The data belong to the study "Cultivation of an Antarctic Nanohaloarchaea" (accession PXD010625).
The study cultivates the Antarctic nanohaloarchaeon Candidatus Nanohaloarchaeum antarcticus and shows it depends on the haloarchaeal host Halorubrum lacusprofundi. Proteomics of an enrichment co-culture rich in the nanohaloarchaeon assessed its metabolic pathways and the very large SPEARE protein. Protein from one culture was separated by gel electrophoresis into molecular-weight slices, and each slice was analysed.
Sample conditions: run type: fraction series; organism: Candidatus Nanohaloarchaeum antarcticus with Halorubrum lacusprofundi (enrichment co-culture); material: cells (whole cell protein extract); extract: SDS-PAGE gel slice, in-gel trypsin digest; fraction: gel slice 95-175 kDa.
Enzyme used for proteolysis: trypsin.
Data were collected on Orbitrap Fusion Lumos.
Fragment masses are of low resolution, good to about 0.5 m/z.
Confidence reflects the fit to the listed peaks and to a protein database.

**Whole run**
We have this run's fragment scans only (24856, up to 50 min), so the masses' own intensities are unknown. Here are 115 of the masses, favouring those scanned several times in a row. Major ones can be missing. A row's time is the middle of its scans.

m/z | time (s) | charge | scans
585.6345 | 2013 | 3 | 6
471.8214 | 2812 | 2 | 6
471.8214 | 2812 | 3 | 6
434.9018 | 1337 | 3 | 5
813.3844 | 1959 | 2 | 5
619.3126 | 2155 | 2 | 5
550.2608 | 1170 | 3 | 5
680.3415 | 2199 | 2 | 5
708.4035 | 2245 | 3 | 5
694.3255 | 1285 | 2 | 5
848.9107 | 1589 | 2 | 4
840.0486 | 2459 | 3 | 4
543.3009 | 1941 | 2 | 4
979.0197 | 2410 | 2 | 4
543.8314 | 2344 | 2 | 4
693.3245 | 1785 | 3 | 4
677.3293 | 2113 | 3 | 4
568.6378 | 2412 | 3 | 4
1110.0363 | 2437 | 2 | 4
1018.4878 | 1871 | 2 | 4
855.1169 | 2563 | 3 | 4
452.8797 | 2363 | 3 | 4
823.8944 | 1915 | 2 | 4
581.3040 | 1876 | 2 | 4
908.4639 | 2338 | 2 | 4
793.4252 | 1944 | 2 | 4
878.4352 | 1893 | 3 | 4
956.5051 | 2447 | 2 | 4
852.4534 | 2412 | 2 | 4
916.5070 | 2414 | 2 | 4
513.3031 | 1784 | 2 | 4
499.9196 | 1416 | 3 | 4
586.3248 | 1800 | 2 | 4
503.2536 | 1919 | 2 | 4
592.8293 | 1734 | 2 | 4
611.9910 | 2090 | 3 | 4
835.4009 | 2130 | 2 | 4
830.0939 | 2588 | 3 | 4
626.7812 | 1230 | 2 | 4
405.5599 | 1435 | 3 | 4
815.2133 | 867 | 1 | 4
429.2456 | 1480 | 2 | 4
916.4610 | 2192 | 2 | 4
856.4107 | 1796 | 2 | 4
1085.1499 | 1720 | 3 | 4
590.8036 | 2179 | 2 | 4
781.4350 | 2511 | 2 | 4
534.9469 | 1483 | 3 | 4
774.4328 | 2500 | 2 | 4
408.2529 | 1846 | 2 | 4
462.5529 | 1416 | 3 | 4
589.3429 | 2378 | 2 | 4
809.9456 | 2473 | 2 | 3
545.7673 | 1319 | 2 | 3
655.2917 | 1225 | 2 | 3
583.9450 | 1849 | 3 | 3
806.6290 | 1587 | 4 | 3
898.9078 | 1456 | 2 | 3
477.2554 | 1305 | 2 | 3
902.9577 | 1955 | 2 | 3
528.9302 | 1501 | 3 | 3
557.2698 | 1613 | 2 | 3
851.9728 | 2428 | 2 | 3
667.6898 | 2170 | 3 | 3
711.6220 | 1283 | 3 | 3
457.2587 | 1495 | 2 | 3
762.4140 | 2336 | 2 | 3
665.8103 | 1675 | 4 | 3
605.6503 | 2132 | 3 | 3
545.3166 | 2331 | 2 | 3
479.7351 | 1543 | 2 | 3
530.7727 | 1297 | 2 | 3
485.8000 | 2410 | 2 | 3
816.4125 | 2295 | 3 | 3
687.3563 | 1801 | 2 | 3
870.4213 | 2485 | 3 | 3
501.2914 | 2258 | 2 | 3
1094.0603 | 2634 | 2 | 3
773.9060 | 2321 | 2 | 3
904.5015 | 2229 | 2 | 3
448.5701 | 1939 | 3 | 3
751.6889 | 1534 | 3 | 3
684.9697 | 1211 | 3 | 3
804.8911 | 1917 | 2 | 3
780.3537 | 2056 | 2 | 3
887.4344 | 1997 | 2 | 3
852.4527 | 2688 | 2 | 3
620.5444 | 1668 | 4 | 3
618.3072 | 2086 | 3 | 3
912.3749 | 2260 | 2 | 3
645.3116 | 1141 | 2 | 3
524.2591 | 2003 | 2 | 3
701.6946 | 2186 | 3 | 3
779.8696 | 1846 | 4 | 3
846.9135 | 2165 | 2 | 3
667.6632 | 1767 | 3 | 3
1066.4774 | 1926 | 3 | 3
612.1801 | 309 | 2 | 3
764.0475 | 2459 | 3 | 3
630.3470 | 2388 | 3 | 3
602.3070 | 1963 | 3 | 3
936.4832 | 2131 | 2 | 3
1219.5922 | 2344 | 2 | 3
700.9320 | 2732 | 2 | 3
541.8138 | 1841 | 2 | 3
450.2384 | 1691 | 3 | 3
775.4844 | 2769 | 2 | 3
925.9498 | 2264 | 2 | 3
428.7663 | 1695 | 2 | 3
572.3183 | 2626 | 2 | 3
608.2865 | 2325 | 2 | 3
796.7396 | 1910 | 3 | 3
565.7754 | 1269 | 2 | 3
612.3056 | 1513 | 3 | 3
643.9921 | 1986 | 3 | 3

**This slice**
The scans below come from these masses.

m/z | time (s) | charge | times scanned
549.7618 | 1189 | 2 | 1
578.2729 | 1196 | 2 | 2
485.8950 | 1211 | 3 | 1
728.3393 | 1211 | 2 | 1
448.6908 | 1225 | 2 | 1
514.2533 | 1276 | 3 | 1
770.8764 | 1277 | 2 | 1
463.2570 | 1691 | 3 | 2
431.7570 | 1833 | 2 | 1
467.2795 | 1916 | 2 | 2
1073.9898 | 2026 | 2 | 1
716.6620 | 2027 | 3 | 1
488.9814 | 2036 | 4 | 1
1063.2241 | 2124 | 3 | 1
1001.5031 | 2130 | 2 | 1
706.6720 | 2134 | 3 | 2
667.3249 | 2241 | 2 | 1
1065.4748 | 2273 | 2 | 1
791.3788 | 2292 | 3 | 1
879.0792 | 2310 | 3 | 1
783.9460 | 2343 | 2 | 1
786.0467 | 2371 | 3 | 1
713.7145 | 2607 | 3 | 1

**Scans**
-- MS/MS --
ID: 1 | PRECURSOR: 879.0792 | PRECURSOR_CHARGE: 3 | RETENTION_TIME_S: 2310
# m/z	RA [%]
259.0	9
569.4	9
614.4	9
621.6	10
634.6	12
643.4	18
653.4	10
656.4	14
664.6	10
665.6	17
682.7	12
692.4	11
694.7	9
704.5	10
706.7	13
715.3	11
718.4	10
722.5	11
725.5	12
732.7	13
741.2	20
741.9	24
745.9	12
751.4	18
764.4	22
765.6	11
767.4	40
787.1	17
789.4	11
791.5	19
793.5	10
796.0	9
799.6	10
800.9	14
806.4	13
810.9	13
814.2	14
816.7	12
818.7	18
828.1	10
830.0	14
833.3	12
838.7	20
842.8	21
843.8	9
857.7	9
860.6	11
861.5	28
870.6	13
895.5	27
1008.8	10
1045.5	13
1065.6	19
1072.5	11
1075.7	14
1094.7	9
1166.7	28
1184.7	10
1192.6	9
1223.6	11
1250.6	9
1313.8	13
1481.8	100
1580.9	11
Suggested sequence: SVDSTDGVYMVPAFTGLGAPHWDGR
Probability correct: 90%
Peak labels: 767.4 y_6, 895.5 y_8, 1065.6 y_10, 1166.7 y_11, 1313.8 y_12, 1481.8 y_14, 1580.9 y_15

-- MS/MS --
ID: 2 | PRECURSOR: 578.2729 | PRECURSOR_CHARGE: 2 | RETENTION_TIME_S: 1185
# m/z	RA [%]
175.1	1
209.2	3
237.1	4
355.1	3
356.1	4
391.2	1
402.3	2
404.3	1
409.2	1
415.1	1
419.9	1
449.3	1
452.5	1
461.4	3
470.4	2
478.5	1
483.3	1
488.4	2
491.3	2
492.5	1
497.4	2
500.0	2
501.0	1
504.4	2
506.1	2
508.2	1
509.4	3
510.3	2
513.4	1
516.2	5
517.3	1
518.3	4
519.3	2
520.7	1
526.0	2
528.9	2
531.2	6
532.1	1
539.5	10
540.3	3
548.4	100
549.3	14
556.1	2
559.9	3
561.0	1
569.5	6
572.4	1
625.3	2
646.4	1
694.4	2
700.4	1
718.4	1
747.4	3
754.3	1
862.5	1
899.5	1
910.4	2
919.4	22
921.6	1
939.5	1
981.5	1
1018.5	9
Suggested sequence: HVD[Carbamidomethyl]TDEGVAR
Probability correct: 90%
Peak labels: 402.3 y_4, 531.2 y_5, 747.4 y_7, 919.4 y_8, 1018.5 y_9, 237.1 b_2, 625.3 b_5, 491.3 b_9(2+), 209.2 a_2, 569.5 parent-18(2+), 532.1 y_5 iso1

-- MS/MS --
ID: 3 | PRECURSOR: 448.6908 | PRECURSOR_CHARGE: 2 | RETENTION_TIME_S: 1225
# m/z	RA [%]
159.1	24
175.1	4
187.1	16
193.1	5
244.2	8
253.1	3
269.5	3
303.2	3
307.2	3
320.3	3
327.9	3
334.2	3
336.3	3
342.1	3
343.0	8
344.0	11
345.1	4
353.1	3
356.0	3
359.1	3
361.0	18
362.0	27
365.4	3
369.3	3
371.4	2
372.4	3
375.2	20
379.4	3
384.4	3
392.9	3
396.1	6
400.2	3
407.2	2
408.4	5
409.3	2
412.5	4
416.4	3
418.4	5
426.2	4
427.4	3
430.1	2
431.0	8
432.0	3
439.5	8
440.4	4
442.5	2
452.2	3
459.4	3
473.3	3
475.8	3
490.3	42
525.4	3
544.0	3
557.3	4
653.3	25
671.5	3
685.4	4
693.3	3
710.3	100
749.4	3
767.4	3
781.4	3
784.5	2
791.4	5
Suggested sequence: DAGYDAER
Probability correct: 99%
Peak labels: 175.1 y_1, 375.2 y_3, 490.3 y_4, 653.3 y_5, 710.3 y_6, 781.4 y_7, 187.1 b_2, 244.2 b_3, 407.2 b_4, 159.1 a_2, 439.5 parent-18(2+)

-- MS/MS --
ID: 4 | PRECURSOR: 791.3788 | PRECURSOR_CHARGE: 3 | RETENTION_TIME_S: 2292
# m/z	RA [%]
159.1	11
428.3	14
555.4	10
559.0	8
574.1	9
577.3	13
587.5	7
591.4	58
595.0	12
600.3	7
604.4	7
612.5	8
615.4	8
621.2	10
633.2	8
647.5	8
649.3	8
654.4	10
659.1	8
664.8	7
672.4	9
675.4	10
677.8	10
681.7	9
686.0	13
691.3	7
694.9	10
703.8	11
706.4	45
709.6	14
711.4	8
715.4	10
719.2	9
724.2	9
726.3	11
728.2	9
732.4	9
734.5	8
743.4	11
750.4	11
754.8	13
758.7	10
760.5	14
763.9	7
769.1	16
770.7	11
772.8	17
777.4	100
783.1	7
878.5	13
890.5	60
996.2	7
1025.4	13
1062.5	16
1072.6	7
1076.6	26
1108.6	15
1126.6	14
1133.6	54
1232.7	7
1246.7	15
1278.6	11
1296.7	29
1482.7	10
Suggested sequence: TEKGEM[Oxidation]DAFTLGWIADYPGVR
Probability correct: 99%
Peak labels: 428.3 y_4, 591.4 y_5, 706.4 y_6, 777.4 y_7, 890.5 y_8, 1076.6 y_9, 1133.6 y_10, 1246.7 y_11, 878.5 b_8, 1025.4 b_9, 1126.6 b_10, 1296.7 b_12, 1482.7 b_13, 1062.5 y_19-18(2+), 1278.6 b_12-18, 159.1 Imm-W

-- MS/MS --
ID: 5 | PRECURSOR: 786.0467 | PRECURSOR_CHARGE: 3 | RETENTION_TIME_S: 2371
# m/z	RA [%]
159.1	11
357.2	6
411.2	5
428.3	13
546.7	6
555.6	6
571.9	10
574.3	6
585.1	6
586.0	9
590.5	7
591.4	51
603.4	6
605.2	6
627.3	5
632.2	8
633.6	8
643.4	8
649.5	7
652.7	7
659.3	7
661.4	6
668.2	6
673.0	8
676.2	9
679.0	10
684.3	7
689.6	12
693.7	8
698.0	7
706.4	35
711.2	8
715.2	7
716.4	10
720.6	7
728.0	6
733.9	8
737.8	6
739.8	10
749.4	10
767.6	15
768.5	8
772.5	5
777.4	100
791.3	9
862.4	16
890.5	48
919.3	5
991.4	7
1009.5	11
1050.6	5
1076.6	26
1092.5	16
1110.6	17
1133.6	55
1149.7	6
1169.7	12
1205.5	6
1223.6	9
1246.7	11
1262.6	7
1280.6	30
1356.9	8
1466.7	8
Against scan 4, this peptide measures about 16.00 Da lighter. The peaks in common include that scan's y_4, y_5, y_6, y_7, y_8, y_9, y_10 and y_11. Shifted by that mass: scan 4's b_8 to 862.4, b_9 to 1009.5, b_10 to 1110.6, b_12 to 1280.6, b_13 to 1466.7.
Suggested sequence: TEKGEMDAFTLGWIADYPGVR
Probability correct: 99%
Peak labels: 428.3 y_4, 591.4 y_5, 706.4 y_6, 777.4 y_7, 890.5 y_8, 1076.6 y_9, 1133.6 y_10, 1246.7 y_11, 676.2 b_6, 791.3 b_7, 862.4 b_8, 1009.5 b_9, 1110.6 b_10, 1223.6 b_11, 1280.6 b_12, 1466.7 b_13, 733.9 b_13(2+), 411.2 y_4-17, 574.3 y_5-17, 659.3 b_6-17, 991.4 b_9-18, 1092.5 b_10-18, 1205.5 b_11-18, 603.4 b_11-18(2+), 1262.6 b_12-18, 159.1 Imm-W

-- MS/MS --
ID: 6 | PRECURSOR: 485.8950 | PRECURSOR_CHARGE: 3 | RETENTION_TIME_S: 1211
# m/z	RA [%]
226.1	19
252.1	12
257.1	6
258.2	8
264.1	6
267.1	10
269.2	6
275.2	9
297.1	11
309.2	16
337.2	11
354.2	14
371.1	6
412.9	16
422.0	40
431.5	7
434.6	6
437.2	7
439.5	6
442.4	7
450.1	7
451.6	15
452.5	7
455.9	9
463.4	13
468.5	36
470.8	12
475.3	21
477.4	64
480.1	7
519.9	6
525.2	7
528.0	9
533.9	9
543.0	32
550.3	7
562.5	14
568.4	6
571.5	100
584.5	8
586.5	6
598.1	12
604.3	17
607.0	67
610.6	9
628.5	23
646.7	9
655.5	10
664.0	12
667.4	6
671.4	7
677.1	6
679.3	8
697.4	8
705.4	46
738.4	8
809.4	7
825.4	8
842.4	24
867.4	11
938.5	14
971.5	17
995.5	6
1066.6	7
Suggested sequence: ENAGIEHTEAEQK
Probability correct: 99%
Peak labels: 275.2 y_2, 475.3 y_4, 604.3 y_5, 705.4 y_6, 842.4 y_7, 422.0 y_7(2+), 971.5 y_8, 543.0 y_9(2+), 571.5 y_10(2+), 607.0 y_11(2+), 664.0 y_12(2+), 655.5 b_12(2+), 257.1 y_2-18, 258.2 y_2-17, 825.4 y_7-17, 412.9 y_7-18(2+), 477.4 y_8-18(2+), 1066.6 y_9-18, 533.9 y_9-18(2+), 562.5 y_10-18(2+), 226.1 b_2-18, 297.1 b_3-18, 354.2 b_4-18

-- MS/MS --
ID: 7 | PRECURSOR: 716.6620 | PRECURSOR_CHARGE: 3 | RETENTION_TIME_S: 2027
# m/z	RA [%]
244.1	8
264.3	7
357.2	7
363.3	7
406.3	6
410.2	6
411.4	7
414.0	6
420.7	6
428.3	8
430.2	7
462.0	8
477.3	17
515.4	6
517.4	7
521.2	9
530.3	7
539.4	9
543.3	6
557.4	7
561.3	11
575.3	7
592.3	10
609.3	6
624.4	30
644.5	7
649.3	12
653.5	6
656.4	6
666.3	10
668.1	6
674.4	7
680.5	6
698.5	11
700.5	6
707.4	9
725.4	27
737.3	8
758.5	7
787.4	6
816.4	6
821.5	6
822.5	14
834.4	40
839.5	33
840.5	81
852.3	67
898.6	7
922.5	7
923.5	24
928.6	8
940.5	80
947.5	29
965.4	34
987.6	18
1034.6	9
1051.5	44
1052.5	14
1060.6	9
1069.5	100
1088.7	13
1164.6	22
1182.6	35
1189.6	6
Suggested sequence: QYMDAGADIIETNTFNSTR isolated at M+1
Probability correct: 99%
Peak labels: 363.3 y_3, 477.3 y_4, 624.4 y_5, 725.4 y_6, 839.5 y_7, 940.5 y_8, 1069.5 y_9, 1182.6 y_10, 928.6 y_17(2+), 609.3 b_5, 666.3 b_6, 737.3 b_7, 852.3 b_8, 965.4 b_9, 707.4 y_6-18, 821.5 y_7-18, 822.5 y_7-17, 922.5 y_8-18, 923.5 y_8-17, 1164.6 y_10-18, 406.3 b_3-17, 521.2 b_4-17, 649.3 b_6-17, 834.4 b_8-18, 947.5 b_9-18, 1060.6 b_10-18, 1189.6 b_11-18, 592.3 b_5-17 or y_10(2+)

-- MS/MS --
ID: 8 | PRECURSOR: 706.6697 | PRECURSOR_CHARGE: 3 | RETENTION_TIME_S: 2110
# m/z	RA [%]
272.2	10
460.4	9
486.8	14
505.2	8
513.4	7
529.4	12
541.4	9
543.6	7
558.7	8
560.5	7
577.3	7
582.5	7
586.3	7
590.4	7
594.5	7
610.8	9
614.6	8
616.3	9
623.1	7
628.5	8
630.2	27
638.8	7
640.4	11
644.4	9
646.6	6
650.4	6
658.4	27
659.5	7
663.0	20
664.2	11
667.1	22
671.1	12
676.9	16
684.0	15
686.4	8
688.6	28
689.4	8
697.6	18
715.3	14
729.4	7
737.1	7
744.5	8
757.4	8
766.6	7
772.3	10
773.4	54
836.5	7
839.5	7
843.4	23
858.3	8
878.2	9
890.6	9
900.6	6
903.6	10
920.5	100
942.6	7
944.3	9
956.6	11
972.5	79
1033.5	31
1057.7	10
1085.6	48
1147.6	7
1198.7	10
Suggested sequence: VFHEMAGAELLFDEQEPR
Probability correct: 99%
Peak labels: 272.2 y_2, 529.4 y_4, 658.4 y_5, 773.4 y_6, 920.5 y_7, 1033.5 y_8, 513.4 b_4, 644.4 b_5, 715.3 b_6, 772.3 b_7, 843.4 b_8, 486.8 b_9(2+), 1085.6 b_10, 1198.7 b_11, 640.4 y_5-18, 616.3 a_5, 972.5 b_9 or b_17(2+), 659.5 y_5 iso1

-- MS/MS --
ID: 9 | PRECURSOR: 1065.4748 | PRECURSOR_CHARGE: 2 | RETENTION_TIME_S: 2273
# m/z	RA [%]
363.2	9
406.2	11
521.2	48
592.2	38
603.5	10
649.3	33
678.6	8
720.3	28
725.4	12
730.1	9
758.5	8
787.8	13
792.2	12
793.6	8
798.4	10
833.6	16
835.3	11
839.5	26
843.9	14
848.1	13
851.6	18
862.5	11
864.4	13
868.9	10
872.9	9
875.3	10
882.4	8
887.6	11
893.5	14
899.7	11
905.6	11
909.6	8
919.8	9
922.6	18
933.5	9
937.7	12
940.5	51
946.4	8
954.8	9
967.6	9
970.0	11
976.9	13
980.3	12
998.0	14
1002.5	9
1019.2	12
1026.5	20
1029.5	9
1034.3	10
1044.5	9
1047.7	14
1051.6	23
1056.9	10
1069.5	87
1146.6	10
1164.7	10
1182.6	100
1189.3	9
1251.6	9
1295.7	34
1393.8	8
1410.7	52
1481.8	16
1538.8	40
Suggested sequence: [Gln->pyro-Glu]-QYMDAGADIIETNTFNSTR
Probability correct: 99%
Peak labels: 363.2 y_3, 725.4 y_6, 839.5 y_7, 940.5 y_8, 1069.5 y_9, 1182.6 y_10, 1295.7 y_11, 1410.7 y_12, 1481.8 y_13, 1538.8 y_14, 406.2 b_3, 521.2 b_4, 592.2 b_5, 649.3 b_6, 720.3 b_7, 835.3 b_8, 1044.5 b_10-17

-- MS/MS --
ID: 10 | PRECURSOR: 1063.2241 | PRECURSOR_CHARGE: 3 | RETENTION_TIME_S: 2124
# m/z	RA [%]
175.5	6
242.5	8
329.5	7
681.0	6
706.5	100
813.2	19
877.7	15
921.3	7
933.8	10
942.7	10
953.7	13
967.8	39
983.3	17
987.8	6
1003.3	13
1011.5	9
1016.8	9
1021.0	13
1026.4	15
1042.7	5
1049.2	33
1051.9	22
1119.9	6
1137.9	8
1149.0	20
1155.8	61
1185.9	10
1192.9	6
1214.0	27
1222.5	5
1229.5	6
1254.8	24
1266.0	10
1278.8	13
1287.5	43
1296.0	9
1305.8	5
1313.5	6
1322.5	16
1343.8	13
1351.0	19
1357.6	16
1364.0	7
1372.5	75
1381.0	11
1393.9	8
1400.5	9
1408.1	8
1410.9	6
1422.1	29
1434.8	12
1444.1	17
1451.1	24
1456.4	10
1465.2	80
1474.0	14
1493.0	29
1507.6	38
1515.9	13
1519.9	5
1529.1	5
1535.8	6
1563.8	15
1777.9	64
Suggested sequence: IQSVGLFMGSEREEVDRVPAGNIASVTGLR
Probability correct: 99%
Peak labels: 987.8 y_10, 1155.8 y_12, 1254.8 y_13, 1410.9 y_14, 813.2 y_16(2+), 877.7 y_17(2+), 1222.5 y_23(2+), 1296.0 y_24(2+), 1381.0 y_26(2+), 921.3 y_26(3+), 1474.0 y_28(2+), 983.3 y_28(3+), 1305.8 b_12, 1434.8 b_13, 1563.8 b_14, 1777.9 b_16, 1278.8 b_24(2+), 1322.5 b_25(2+), 1451.1 b_28(2+), 1507.6 b_29(2+), 1393.9 y_14-17, 1529.1 y_29-18(2+), 1535.8 a_14, 967.8 b_17(2+) or b_28(3+)

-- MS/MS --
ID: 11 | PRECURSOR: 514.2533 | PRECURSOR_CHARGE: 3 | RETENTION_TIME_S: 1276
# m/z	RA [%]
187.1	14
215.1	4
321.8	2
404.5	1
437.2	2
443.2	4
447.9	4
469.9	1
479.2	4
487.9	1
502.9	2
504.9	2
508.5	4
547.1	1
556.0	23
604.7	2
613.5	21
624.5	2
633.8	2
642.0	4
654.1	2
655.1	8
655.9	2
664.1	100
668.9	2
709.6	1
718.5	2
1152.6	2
Suggested sequence: DVTDSENRAHQLR
Probability correct: 90%
Peak labels: 447.9 y_7(2+), 556.0 y_9(2+), 613.5 y_10(2+), 664.1 y_11(2+), 443.2 y_11(3+), 215.1 b_2, 655.1 y_11-18(2+), 187.1 a_2, 508.5 parent-18(3+)

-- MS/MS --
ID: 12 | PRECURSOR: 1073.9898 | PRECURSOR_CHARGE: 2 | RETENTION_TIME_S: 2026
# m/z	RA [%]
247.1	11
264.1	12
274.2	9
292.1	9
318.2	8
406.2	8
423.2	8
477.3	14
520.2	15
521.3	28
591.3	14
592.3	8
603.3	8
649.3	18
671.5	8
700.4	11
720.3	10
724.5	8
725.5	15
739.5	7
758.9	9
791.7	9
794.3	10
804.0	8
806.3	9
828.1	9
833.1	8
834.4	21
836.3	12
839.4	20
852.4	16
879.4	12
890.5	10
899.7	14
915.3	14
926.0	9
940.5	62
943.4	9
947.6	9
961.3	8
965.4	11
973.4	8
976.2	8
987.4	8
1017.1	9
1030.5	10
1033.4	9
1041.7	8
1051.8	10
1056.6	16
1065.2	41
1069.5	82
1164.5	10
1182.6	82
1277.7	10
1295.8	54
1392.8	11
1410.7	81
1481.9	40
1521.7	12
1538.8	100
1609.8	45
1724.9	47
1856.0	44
Compared with scan 9, this peptide measures about 17.03 Da heavier. The peaks in common include that scan's y_7, y_8, y_9, y_10, y_11, y_12, y_13 and y_14. Moved by the same mass: scan 9's b_3 to 423.2, b_8 to 852.4.
Suggested sequence: QYMDAGADIIETNTFNSTR
Probability correct: 99%
Peak labels: 477.3 y_4, 725.5 y_6, 839.4 y_7, 940.5 y_8, 1069.5 y_9, 1182.6 y_10, 1295.8 y_11, 1410.7 y_12, 1481.9 y_13, 1538.8 y_14, 1609.8 y_15, 1724.9 y_16, 1856.0 y_17, 292.1 b_2, 423.2 b_3, 852.4 b_8, 965.4 b_9, 1277.7 y_11-18, 1392.8 y_12-18, 1521.7 y_14-17, 274.2 b_2-18, 406.2 b_3-17, 520.2 b_4-18, 521.3 b_4-17, 591.3 b_5-18, 649.3 b_6-17, 720.3 b_7-17, 834.4 b_8-18, 264.1 a_2, 1065.2 parent-18(2+)

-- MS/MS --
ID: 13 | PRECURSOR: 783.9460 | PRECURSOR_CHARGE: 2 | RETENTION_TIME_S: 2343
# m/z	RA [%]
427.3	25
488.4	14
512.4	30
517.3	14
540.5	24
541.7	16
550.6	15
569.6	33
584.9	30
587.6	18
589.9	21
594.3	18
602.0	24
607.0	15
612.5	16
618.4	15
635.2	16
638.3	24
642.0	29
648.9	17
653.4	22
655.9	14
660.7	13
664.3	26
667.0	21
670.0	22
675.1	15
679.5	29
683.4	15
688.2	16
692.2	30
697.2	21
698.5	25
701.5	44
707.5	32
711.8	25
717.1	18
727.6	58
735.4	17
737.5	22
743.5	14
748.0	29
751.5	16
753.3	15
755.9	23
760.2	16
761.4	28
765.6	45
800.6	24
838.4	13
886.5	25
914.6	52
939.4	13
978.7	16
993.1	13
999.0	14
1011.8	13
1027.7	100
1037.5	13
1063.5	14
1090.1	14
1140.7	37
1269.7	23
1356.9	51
Suggested sequence: LPSEILNVVNAEIR
Probability correct: 99%
Peak labels: 488.4 y_4, 701.5 y_6, 800.6 y_7, 914.6 y_8, 1027.7 y_9, 1140.7 y_10, 1269.7 y_11, 1356.9 y_12, 727.6 y_13(2+), 427.3 b_4, 540.5 b_5, 653.4 b_6, 512.4 a_5

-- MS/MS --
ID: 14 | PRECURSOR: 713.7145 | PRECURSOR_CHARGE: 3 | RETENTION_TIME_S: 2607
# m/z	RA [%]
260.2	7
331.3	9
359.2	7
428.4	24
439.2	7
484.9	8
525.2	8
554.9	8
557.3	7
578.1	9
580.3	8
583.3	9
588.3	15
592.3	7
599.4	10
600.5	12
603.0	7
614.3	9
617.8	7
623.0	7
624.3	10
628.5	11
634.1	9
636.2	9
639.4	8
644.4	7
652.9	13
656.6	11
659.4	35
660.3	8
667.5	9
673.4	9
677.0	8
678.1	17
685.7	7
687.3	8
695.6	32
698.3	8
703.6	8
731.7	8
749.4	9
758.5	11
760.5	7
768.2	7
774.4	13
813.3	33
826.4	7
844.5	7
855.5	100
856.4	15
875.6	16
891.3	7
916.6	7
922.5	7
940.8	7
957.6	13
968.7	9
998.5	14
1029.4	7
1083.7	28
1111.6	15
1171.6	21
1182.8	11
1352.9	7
Suggested sequence: AMGVPTVMGLVDIPVAQLDGR
Probability correct: 99%
Peak labels: 588.3 y_5, 659.4 y_6, 758.5 y_7, 855.5 y_8, 428.4 y_8(2+), 968.7 y_9, 484.9 y_9(2+), 1083.7 y_10, 1182.8 y_11, 1352.9 y_13, 677.0 y_13(2+), 891.3 y_17(2+), 940.8 y_18(2+), 260.2 b_3, 359.2 b_4, 557.3 b_6, 844.5 b_9, 957.6 b_10, 1171.6 b_12, 826.4 b_9-18, 634.1 b_13-18(2+), 639.4 y_12-18(2+) or b_7-17, 660.3 y_6 iso1, 856.4 y_8 iso1

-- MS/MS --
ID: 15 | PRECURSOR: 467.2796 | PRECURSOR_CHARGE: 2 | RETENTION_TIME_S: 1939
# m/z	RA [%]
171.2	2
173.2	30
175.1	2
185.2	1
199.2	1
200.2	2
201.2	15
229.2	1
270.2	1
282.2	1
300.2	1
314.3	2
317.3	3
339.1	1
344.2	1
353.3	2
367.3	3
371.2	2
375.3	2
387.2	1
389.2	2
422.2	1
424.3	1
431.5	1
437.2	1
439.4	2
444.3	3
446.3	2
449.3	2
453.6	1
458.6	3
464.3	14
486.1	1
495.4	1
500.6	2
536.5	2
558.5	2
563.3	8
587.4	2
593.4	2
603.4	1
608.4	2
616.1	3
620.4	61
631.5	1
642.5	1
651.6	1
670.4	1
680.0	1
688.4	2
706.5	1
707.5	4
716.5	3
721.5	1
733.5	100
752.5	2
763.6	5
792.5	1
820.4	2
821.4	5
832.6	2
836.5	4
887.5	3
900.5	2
Suggested sequence: TVIGVFAAR
Probability correct: 99%
Peak labels: 175.1 y_1, 317.3 y_3, 464.3 y_4, 563.3 y_5, 620.4 y_6, 733.5 y_7, 367.3 y_7(2+), 201.2 b_2, 371.2 b_4, 716.5 y_7-17, 173.2 a_2

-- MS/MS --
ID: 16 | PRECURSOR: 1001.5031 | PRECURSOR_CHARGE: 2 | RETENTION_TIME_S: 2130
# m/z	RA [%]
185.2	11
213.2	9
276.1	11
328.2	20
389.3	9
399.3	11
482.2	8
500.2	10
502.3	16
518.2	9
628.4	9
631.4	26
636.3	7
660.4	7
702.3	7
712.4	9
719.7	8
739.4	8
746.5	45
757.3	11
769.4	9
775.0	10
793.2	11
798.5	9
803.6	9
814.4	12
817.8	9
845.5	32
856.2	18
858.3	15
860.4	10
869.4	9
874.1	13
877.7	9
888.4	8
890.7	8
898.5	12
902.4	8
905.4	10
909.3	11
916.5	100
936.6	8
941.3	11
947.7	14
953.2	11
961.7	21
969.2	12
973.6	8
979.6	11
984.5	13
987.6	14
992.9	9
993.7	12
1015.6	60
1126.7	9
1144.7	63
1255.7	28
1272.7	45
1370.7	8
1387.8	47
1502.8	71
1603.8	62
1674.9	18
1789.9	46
Suggested sequence: IVDATDDQEVAVDELITR
Probability correct: 99%
Peak labels: 276.1 y_2, 389.3 y_3, 502.3 y_4, 631.4 y_5, 746.5 y_6, 845.5 y_7, 916.5 y_8, 1015.6 y_9, 1144.7 y_10, 1272.7 y_11, 1387.8 y_12, 1502.8 y_13, 1603.8 y_14, 1674.9 y_15, 1789.9 y_16, 213.2 b_2, 328.2 b_3, 399.3 b_4, 500.2 b_5, 858.3 b_8, 987.6 b_9, 898.5 y_8-18, 1126.7 y_10-18, 1255.7 y_11-17, 1370.7 y_12-17, 482.2 b_5-18, 712.4 b_7-18, 185.2 a_2, 702.3 a_7, 992.9 parent-18(2+)

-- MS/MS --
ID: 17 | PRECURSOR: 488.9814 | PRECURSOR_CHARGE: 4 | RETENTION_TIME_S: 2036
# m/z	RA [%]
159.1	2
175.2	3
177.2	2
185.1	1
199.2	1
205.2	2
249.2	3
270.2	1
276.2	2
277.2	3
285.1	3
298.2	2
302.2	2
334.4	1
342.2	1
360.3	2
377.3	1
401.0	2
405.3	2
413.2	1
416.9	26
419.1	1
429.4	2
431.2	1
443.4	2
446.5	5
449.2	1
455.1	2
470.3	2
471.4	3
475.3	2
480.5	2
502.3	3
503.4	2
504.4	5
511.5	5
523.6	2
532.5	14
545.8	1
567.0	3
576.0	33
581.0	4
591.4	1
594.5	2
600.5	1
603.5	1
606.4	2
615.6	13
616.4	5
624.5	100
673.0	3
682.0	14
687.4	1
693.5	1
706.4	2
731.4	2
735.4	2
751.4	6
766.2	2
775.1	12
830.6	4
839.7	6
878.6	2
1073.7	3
Suggested sequence: AGFEWDPSGDRLFYHR
Probability correct: 98%
Peak labels: 175.2 y_1, 446.5 y_6(2+), 532.5 y_8(2+), 576.0 y_9(2+), 624.5 y_10(2+), 416.9 y_10(3+), 682.0 y_11(2+), 775.1 y_12(2+), 839.7 y_13(2+), 276.2 b_3, 706.4 b_6, 567.0 y_9-18(2+), 615.6 y_10-18(2+), 673.0 y_11-18(2+), 159.1 Imm-W

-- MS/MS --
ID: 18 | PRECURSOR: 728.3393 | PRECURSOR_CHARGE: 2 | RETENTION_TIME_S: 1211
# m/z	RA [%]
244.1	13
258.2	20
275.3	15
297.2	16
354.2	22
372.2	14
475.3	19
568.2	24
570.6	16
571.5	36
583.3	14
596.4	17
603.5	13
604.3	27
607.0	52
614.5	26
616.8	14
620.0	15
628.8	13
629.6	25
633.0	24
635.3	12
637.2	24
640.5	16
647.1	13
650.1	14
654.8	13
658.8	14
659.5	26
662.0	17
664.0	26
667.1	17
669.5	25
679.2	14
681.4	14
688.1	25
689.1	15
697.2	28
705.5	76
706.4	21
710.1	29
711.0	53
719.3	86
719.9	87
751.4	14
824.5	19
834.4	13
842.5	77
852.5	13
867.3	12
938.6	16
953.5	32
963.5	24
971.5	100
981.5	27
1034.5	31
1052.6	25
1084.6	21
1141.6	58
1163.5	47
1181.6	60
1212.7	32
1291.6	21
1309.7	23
Same neutral mass as scan 6, at another charge and at about the same time. The peaks in common include that scan's y_4, y_5, y_6, y_7, y_8, y_10(2+), y_11(2+) and y_12(2+).
Suggested sequence: ENAGIEHTEAEQK
Probability correct: 99%
Peak labels: 275.3 y_2, 475.3 y_4, 604.3 y_5, 705.5 y_6, 842.5 y_7, 971.5 y_8, 1084.6 y_9, 1141.6 y_10, 571.5 y_10(2+), 1212.7 y_11, 607.0 y_11(2+), 664.0 y_12(2+), 244.1 b_2, 372.2 b_4, 751.4 b_7, 852.5 b_8, 981.5 b_9, 1052.6 b_10, 1181.6 b_11, 258.2 y_2-17, 297.2 b_3-18, 354.2 b_4-18, 596.4 b_6-18, 834.4 b_8-18, 963.5 b_9-18, 1034.5 b_10-18, 1163.5 b_11-18, 1291.6 b_12-18, 824.5 y_7-18 or a_8, 1309.7 b_12 or y_12-17, 719.3 parent-18(2+), 706.4 y_6 iso1

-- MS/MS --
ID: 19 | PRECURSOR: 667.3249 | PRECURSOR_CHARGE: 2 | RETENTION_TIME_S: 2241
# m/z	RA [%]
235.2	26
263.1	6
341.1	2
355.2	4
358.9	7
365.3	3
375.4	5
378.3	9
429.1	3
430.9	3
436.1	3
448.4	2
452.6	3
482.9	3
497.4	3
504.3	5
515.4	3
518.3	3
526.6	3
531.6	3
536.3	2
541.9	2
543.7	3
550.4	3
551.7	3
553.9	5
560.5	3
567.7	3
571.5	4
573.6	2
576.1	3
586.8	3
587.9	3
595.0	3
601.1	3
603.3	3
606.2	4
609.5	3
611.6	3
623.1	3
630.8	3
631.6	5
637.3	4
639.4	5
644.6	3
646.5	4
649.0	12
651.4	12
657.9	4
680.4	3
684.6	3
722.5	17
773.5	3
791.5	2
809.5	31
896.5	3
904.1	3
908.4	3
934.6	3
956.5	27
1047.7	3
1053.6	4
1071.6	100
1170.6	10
Suggested sequence: YVDFSAFESLR
Probability correct: 99%
Peak labels: 375.4 y_3, 504.3 y_4, 651.4 y_5, 722.5 y_6, 809.5 y_7, 956.5 y_8, 1071.6 y_9, 536.3 y_9(2+), 1170.6 y_10, 263.1 b_2, 378.3 b_3, 791.5 y_7-18, 1053.6 y_9-18, 235.2 a_2

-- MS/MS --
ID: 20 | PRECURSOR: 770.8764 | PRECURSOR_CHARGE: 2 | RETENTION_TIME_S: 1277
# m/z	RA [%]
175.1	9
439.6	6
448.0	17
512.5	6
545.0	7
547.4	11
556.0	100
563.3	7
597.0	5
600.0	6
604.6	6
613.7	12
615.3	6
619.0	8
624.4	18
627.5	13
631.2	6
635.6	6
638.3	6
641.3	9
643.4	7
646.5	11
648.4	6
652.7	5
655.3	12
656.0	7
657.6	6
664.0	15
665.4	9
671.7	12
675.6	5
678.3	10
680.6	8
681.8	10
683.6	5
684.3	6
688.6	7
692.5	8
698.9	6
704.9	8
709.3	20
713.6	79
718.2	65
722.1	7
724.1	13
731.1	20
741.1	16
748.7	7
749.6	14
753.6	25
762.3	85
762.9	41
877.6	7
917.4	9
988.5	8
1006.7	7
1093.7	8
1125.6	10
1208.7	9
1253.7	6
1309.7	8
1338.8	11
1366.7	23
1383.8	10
The same neutral mass as scan 11, at another charge and at about the same time. Shared peaks include scan 11's y_7(2+), y_9(2+), y_10(2+) and y_11(2+).
Suggested sequence: DVTDSENRAHQLR
Probability correct: 99%
Peak labels: 175.1 y_1, 624.4 y_5, 448.0 y_7(2+), 512.5 y_8(2+), 556.0 y_9(2+), 613.7 y_10(2+), 664.0 y_11(2+), 713.6 y_12(2+), 917.4 b_8, 988.5 b_9, 1125.6 b_10, 1253.7 b_11, 627.5 b_11(2+), 1366.7 b_12, 877.6 y_7-17, 1006.7 y_8-17, 1093.7 y_9-17, 1208.7 y_10-17, 1309.7 y_11-17, 1338.8 a_12, 762.3 parent-18(2+)

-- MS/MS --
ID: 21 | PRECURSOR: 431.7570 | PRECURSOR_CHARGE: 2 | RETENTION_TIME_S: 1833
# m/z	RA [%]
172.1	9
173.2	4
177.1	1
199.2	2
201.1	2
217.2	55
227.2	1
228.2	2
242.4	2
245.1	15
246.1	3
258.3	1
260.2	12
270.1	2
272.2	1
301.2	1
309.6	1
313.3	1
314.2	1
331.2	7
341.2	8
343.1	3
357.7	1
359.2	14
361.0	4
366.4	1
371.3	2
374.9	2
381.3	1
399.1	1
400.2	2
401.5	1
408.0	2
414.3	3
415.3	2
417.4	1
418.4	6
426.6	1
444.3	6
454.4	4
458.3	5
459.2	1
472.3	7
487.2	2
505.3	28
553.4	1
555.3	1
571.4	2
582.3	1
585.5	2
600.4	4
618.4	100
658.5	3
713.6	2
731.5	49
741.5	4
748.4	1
Suggested sequence: MLLSSAIK
Probability correct: 99%
Peak labels: 260.2 y_2, 331.2 y_3, 418.4 y_4, 505.3 y_5, 618.4 y_6, 731.5 y_7, 245.1 b_2, 600.4 y_6-18, 341.2 b_3-17, 217.2 a_2

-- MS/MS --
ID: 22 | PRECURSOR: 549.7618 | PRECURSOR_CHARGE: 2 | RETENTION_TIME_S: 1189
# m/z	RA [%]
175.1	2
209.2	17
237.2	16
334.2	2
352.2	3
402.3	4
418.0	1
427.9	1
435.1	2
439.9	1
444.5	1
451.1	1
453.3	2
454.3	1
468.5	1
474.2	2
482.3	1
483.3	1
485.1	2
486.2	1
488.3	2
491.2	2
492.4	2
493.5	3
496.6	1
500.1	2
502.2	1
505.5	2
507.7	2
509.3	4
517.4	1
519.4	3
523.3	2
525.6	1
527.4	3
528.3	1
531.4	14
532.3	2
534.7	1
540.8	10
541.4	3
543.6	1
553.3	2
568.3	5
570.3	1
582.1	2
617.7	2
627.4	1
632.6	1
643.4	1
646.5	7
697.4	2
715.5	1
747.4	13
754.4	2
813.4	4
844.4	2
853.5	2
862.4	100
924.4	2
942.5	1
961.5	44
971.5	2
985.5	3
Against scan 2, the neutral mass is about 57.02 Da lighter. The peaks in common include scan 2's b_2, y_4, y_5 and y_7. Moved by the same mass: scan 2's b_5 to 568.3, y_8 to 862.4, y_9 to 961.5.
Suggested sequence: HVDTDEGVAR
Probability correct: 99%
Peak labels: 402.3 y_4, 531.4 y_5, 646.5 y_6, 747.4 y_7, 862.4 y_8, 961.5 y_9, 237.2 b_2, 352.2 b_3, 453.3 b_4, 568.3 b_5, 853.5 b_8, 924.4 b_9, 844.4 y_8-18, 209.2 a_2, 540.8 parent-18(2+), 532.3 y_5 iso1

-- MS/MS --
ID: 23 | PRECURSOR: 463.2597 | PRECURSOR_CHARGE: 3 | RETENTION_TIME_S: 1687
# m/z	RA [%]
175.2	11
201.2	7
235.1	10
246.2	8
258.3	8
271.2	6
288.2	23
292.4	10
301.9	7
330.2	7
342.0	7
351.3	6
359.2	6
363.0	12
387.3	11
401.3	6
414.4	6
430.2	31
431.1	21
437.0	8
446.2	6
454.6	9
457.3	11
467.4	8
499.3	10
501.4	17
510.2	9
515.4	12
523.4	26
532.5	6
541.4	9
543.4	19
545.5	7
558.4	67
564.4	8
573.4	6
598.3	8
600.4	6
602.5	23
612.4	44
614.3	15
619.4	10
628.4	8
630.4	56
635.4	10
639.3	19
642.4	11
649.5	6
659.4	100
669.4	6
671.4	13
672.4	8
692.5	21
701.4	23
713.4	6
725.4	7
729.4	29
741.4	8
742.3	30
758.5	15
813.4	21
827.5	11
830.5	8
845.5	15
Suggested sequence: GRDTISVTGNVLR
Probability correct: 99%
Peak labels: 175.2 y_1, 288.2 y_2, 387.3 y_3, 501.4 y_4, 558.4 y_5, 659.4 y_6, 330.2 y_6(2+), 758.5 y_7, 845.5 y_8, 430.2 b_4, 543.4 b_5, 630.4 b_6, 729.4 b_7, 830.5 b_8, 271.2 y_2-17, 827.5 y_8-18, 612.4 b_6-18, 598.3 b_12-18(2+), 457.3 parent-18(3+)

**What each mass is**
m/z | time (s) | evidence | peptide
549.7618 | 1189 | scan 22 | HVDTDEGVAR
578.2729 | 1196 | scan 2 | HVD[Carbamidomethyl]TDEGVAR
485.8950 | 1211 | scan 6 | ENAGIEHTEAEQK
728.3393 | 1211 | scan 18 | ENAGIEHTEAEQK
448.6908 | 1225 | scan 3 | DAGYDAER
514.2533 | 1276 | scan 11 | DVTDSENRAHQLR
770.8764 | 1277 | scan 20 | DVTDSENRAHQLR
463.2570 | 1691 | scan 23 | GRDTISVTGNVLR
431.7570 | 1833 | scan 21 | MLLSSAIK
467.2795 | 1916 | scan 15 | TVIGVFAAR
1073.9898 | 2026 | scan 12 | QYMDAGADIIETNTFNSTR
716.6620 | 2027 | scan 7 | QYMDAGADIIETNTFNSTR isolated at M+1
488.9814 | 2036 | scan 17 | AGFEWDPSGDRLFYHR
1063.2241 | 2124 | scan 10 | IQSVGLFMGSEREEVDRVPAGNIASVTGLR
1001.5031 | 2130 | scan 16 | IVDATDDQEVAVDELITR
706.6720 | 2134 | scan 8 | VFHEMAGAELLFDEQEPR
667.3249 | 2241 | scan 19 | YVDFSAFESLR
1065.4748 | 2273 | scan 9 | [Gln->pyro-Glu]-QYMDAGADIIETNTFNSTR
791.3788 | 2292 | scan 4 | TEKGEM[Oxidation]DAFTLGWIADYPGVR
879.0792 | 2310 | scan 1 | SVDSTDGVYMVPAFTGLGAPHWDGR
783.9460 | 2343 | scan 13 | LPSEILNVVNAEIR
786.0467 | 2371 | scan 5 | TEKGEMDAFTLGWIADYPGVR
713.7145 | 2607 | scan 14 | AMGVPTVMGLVDIPVAQLDGR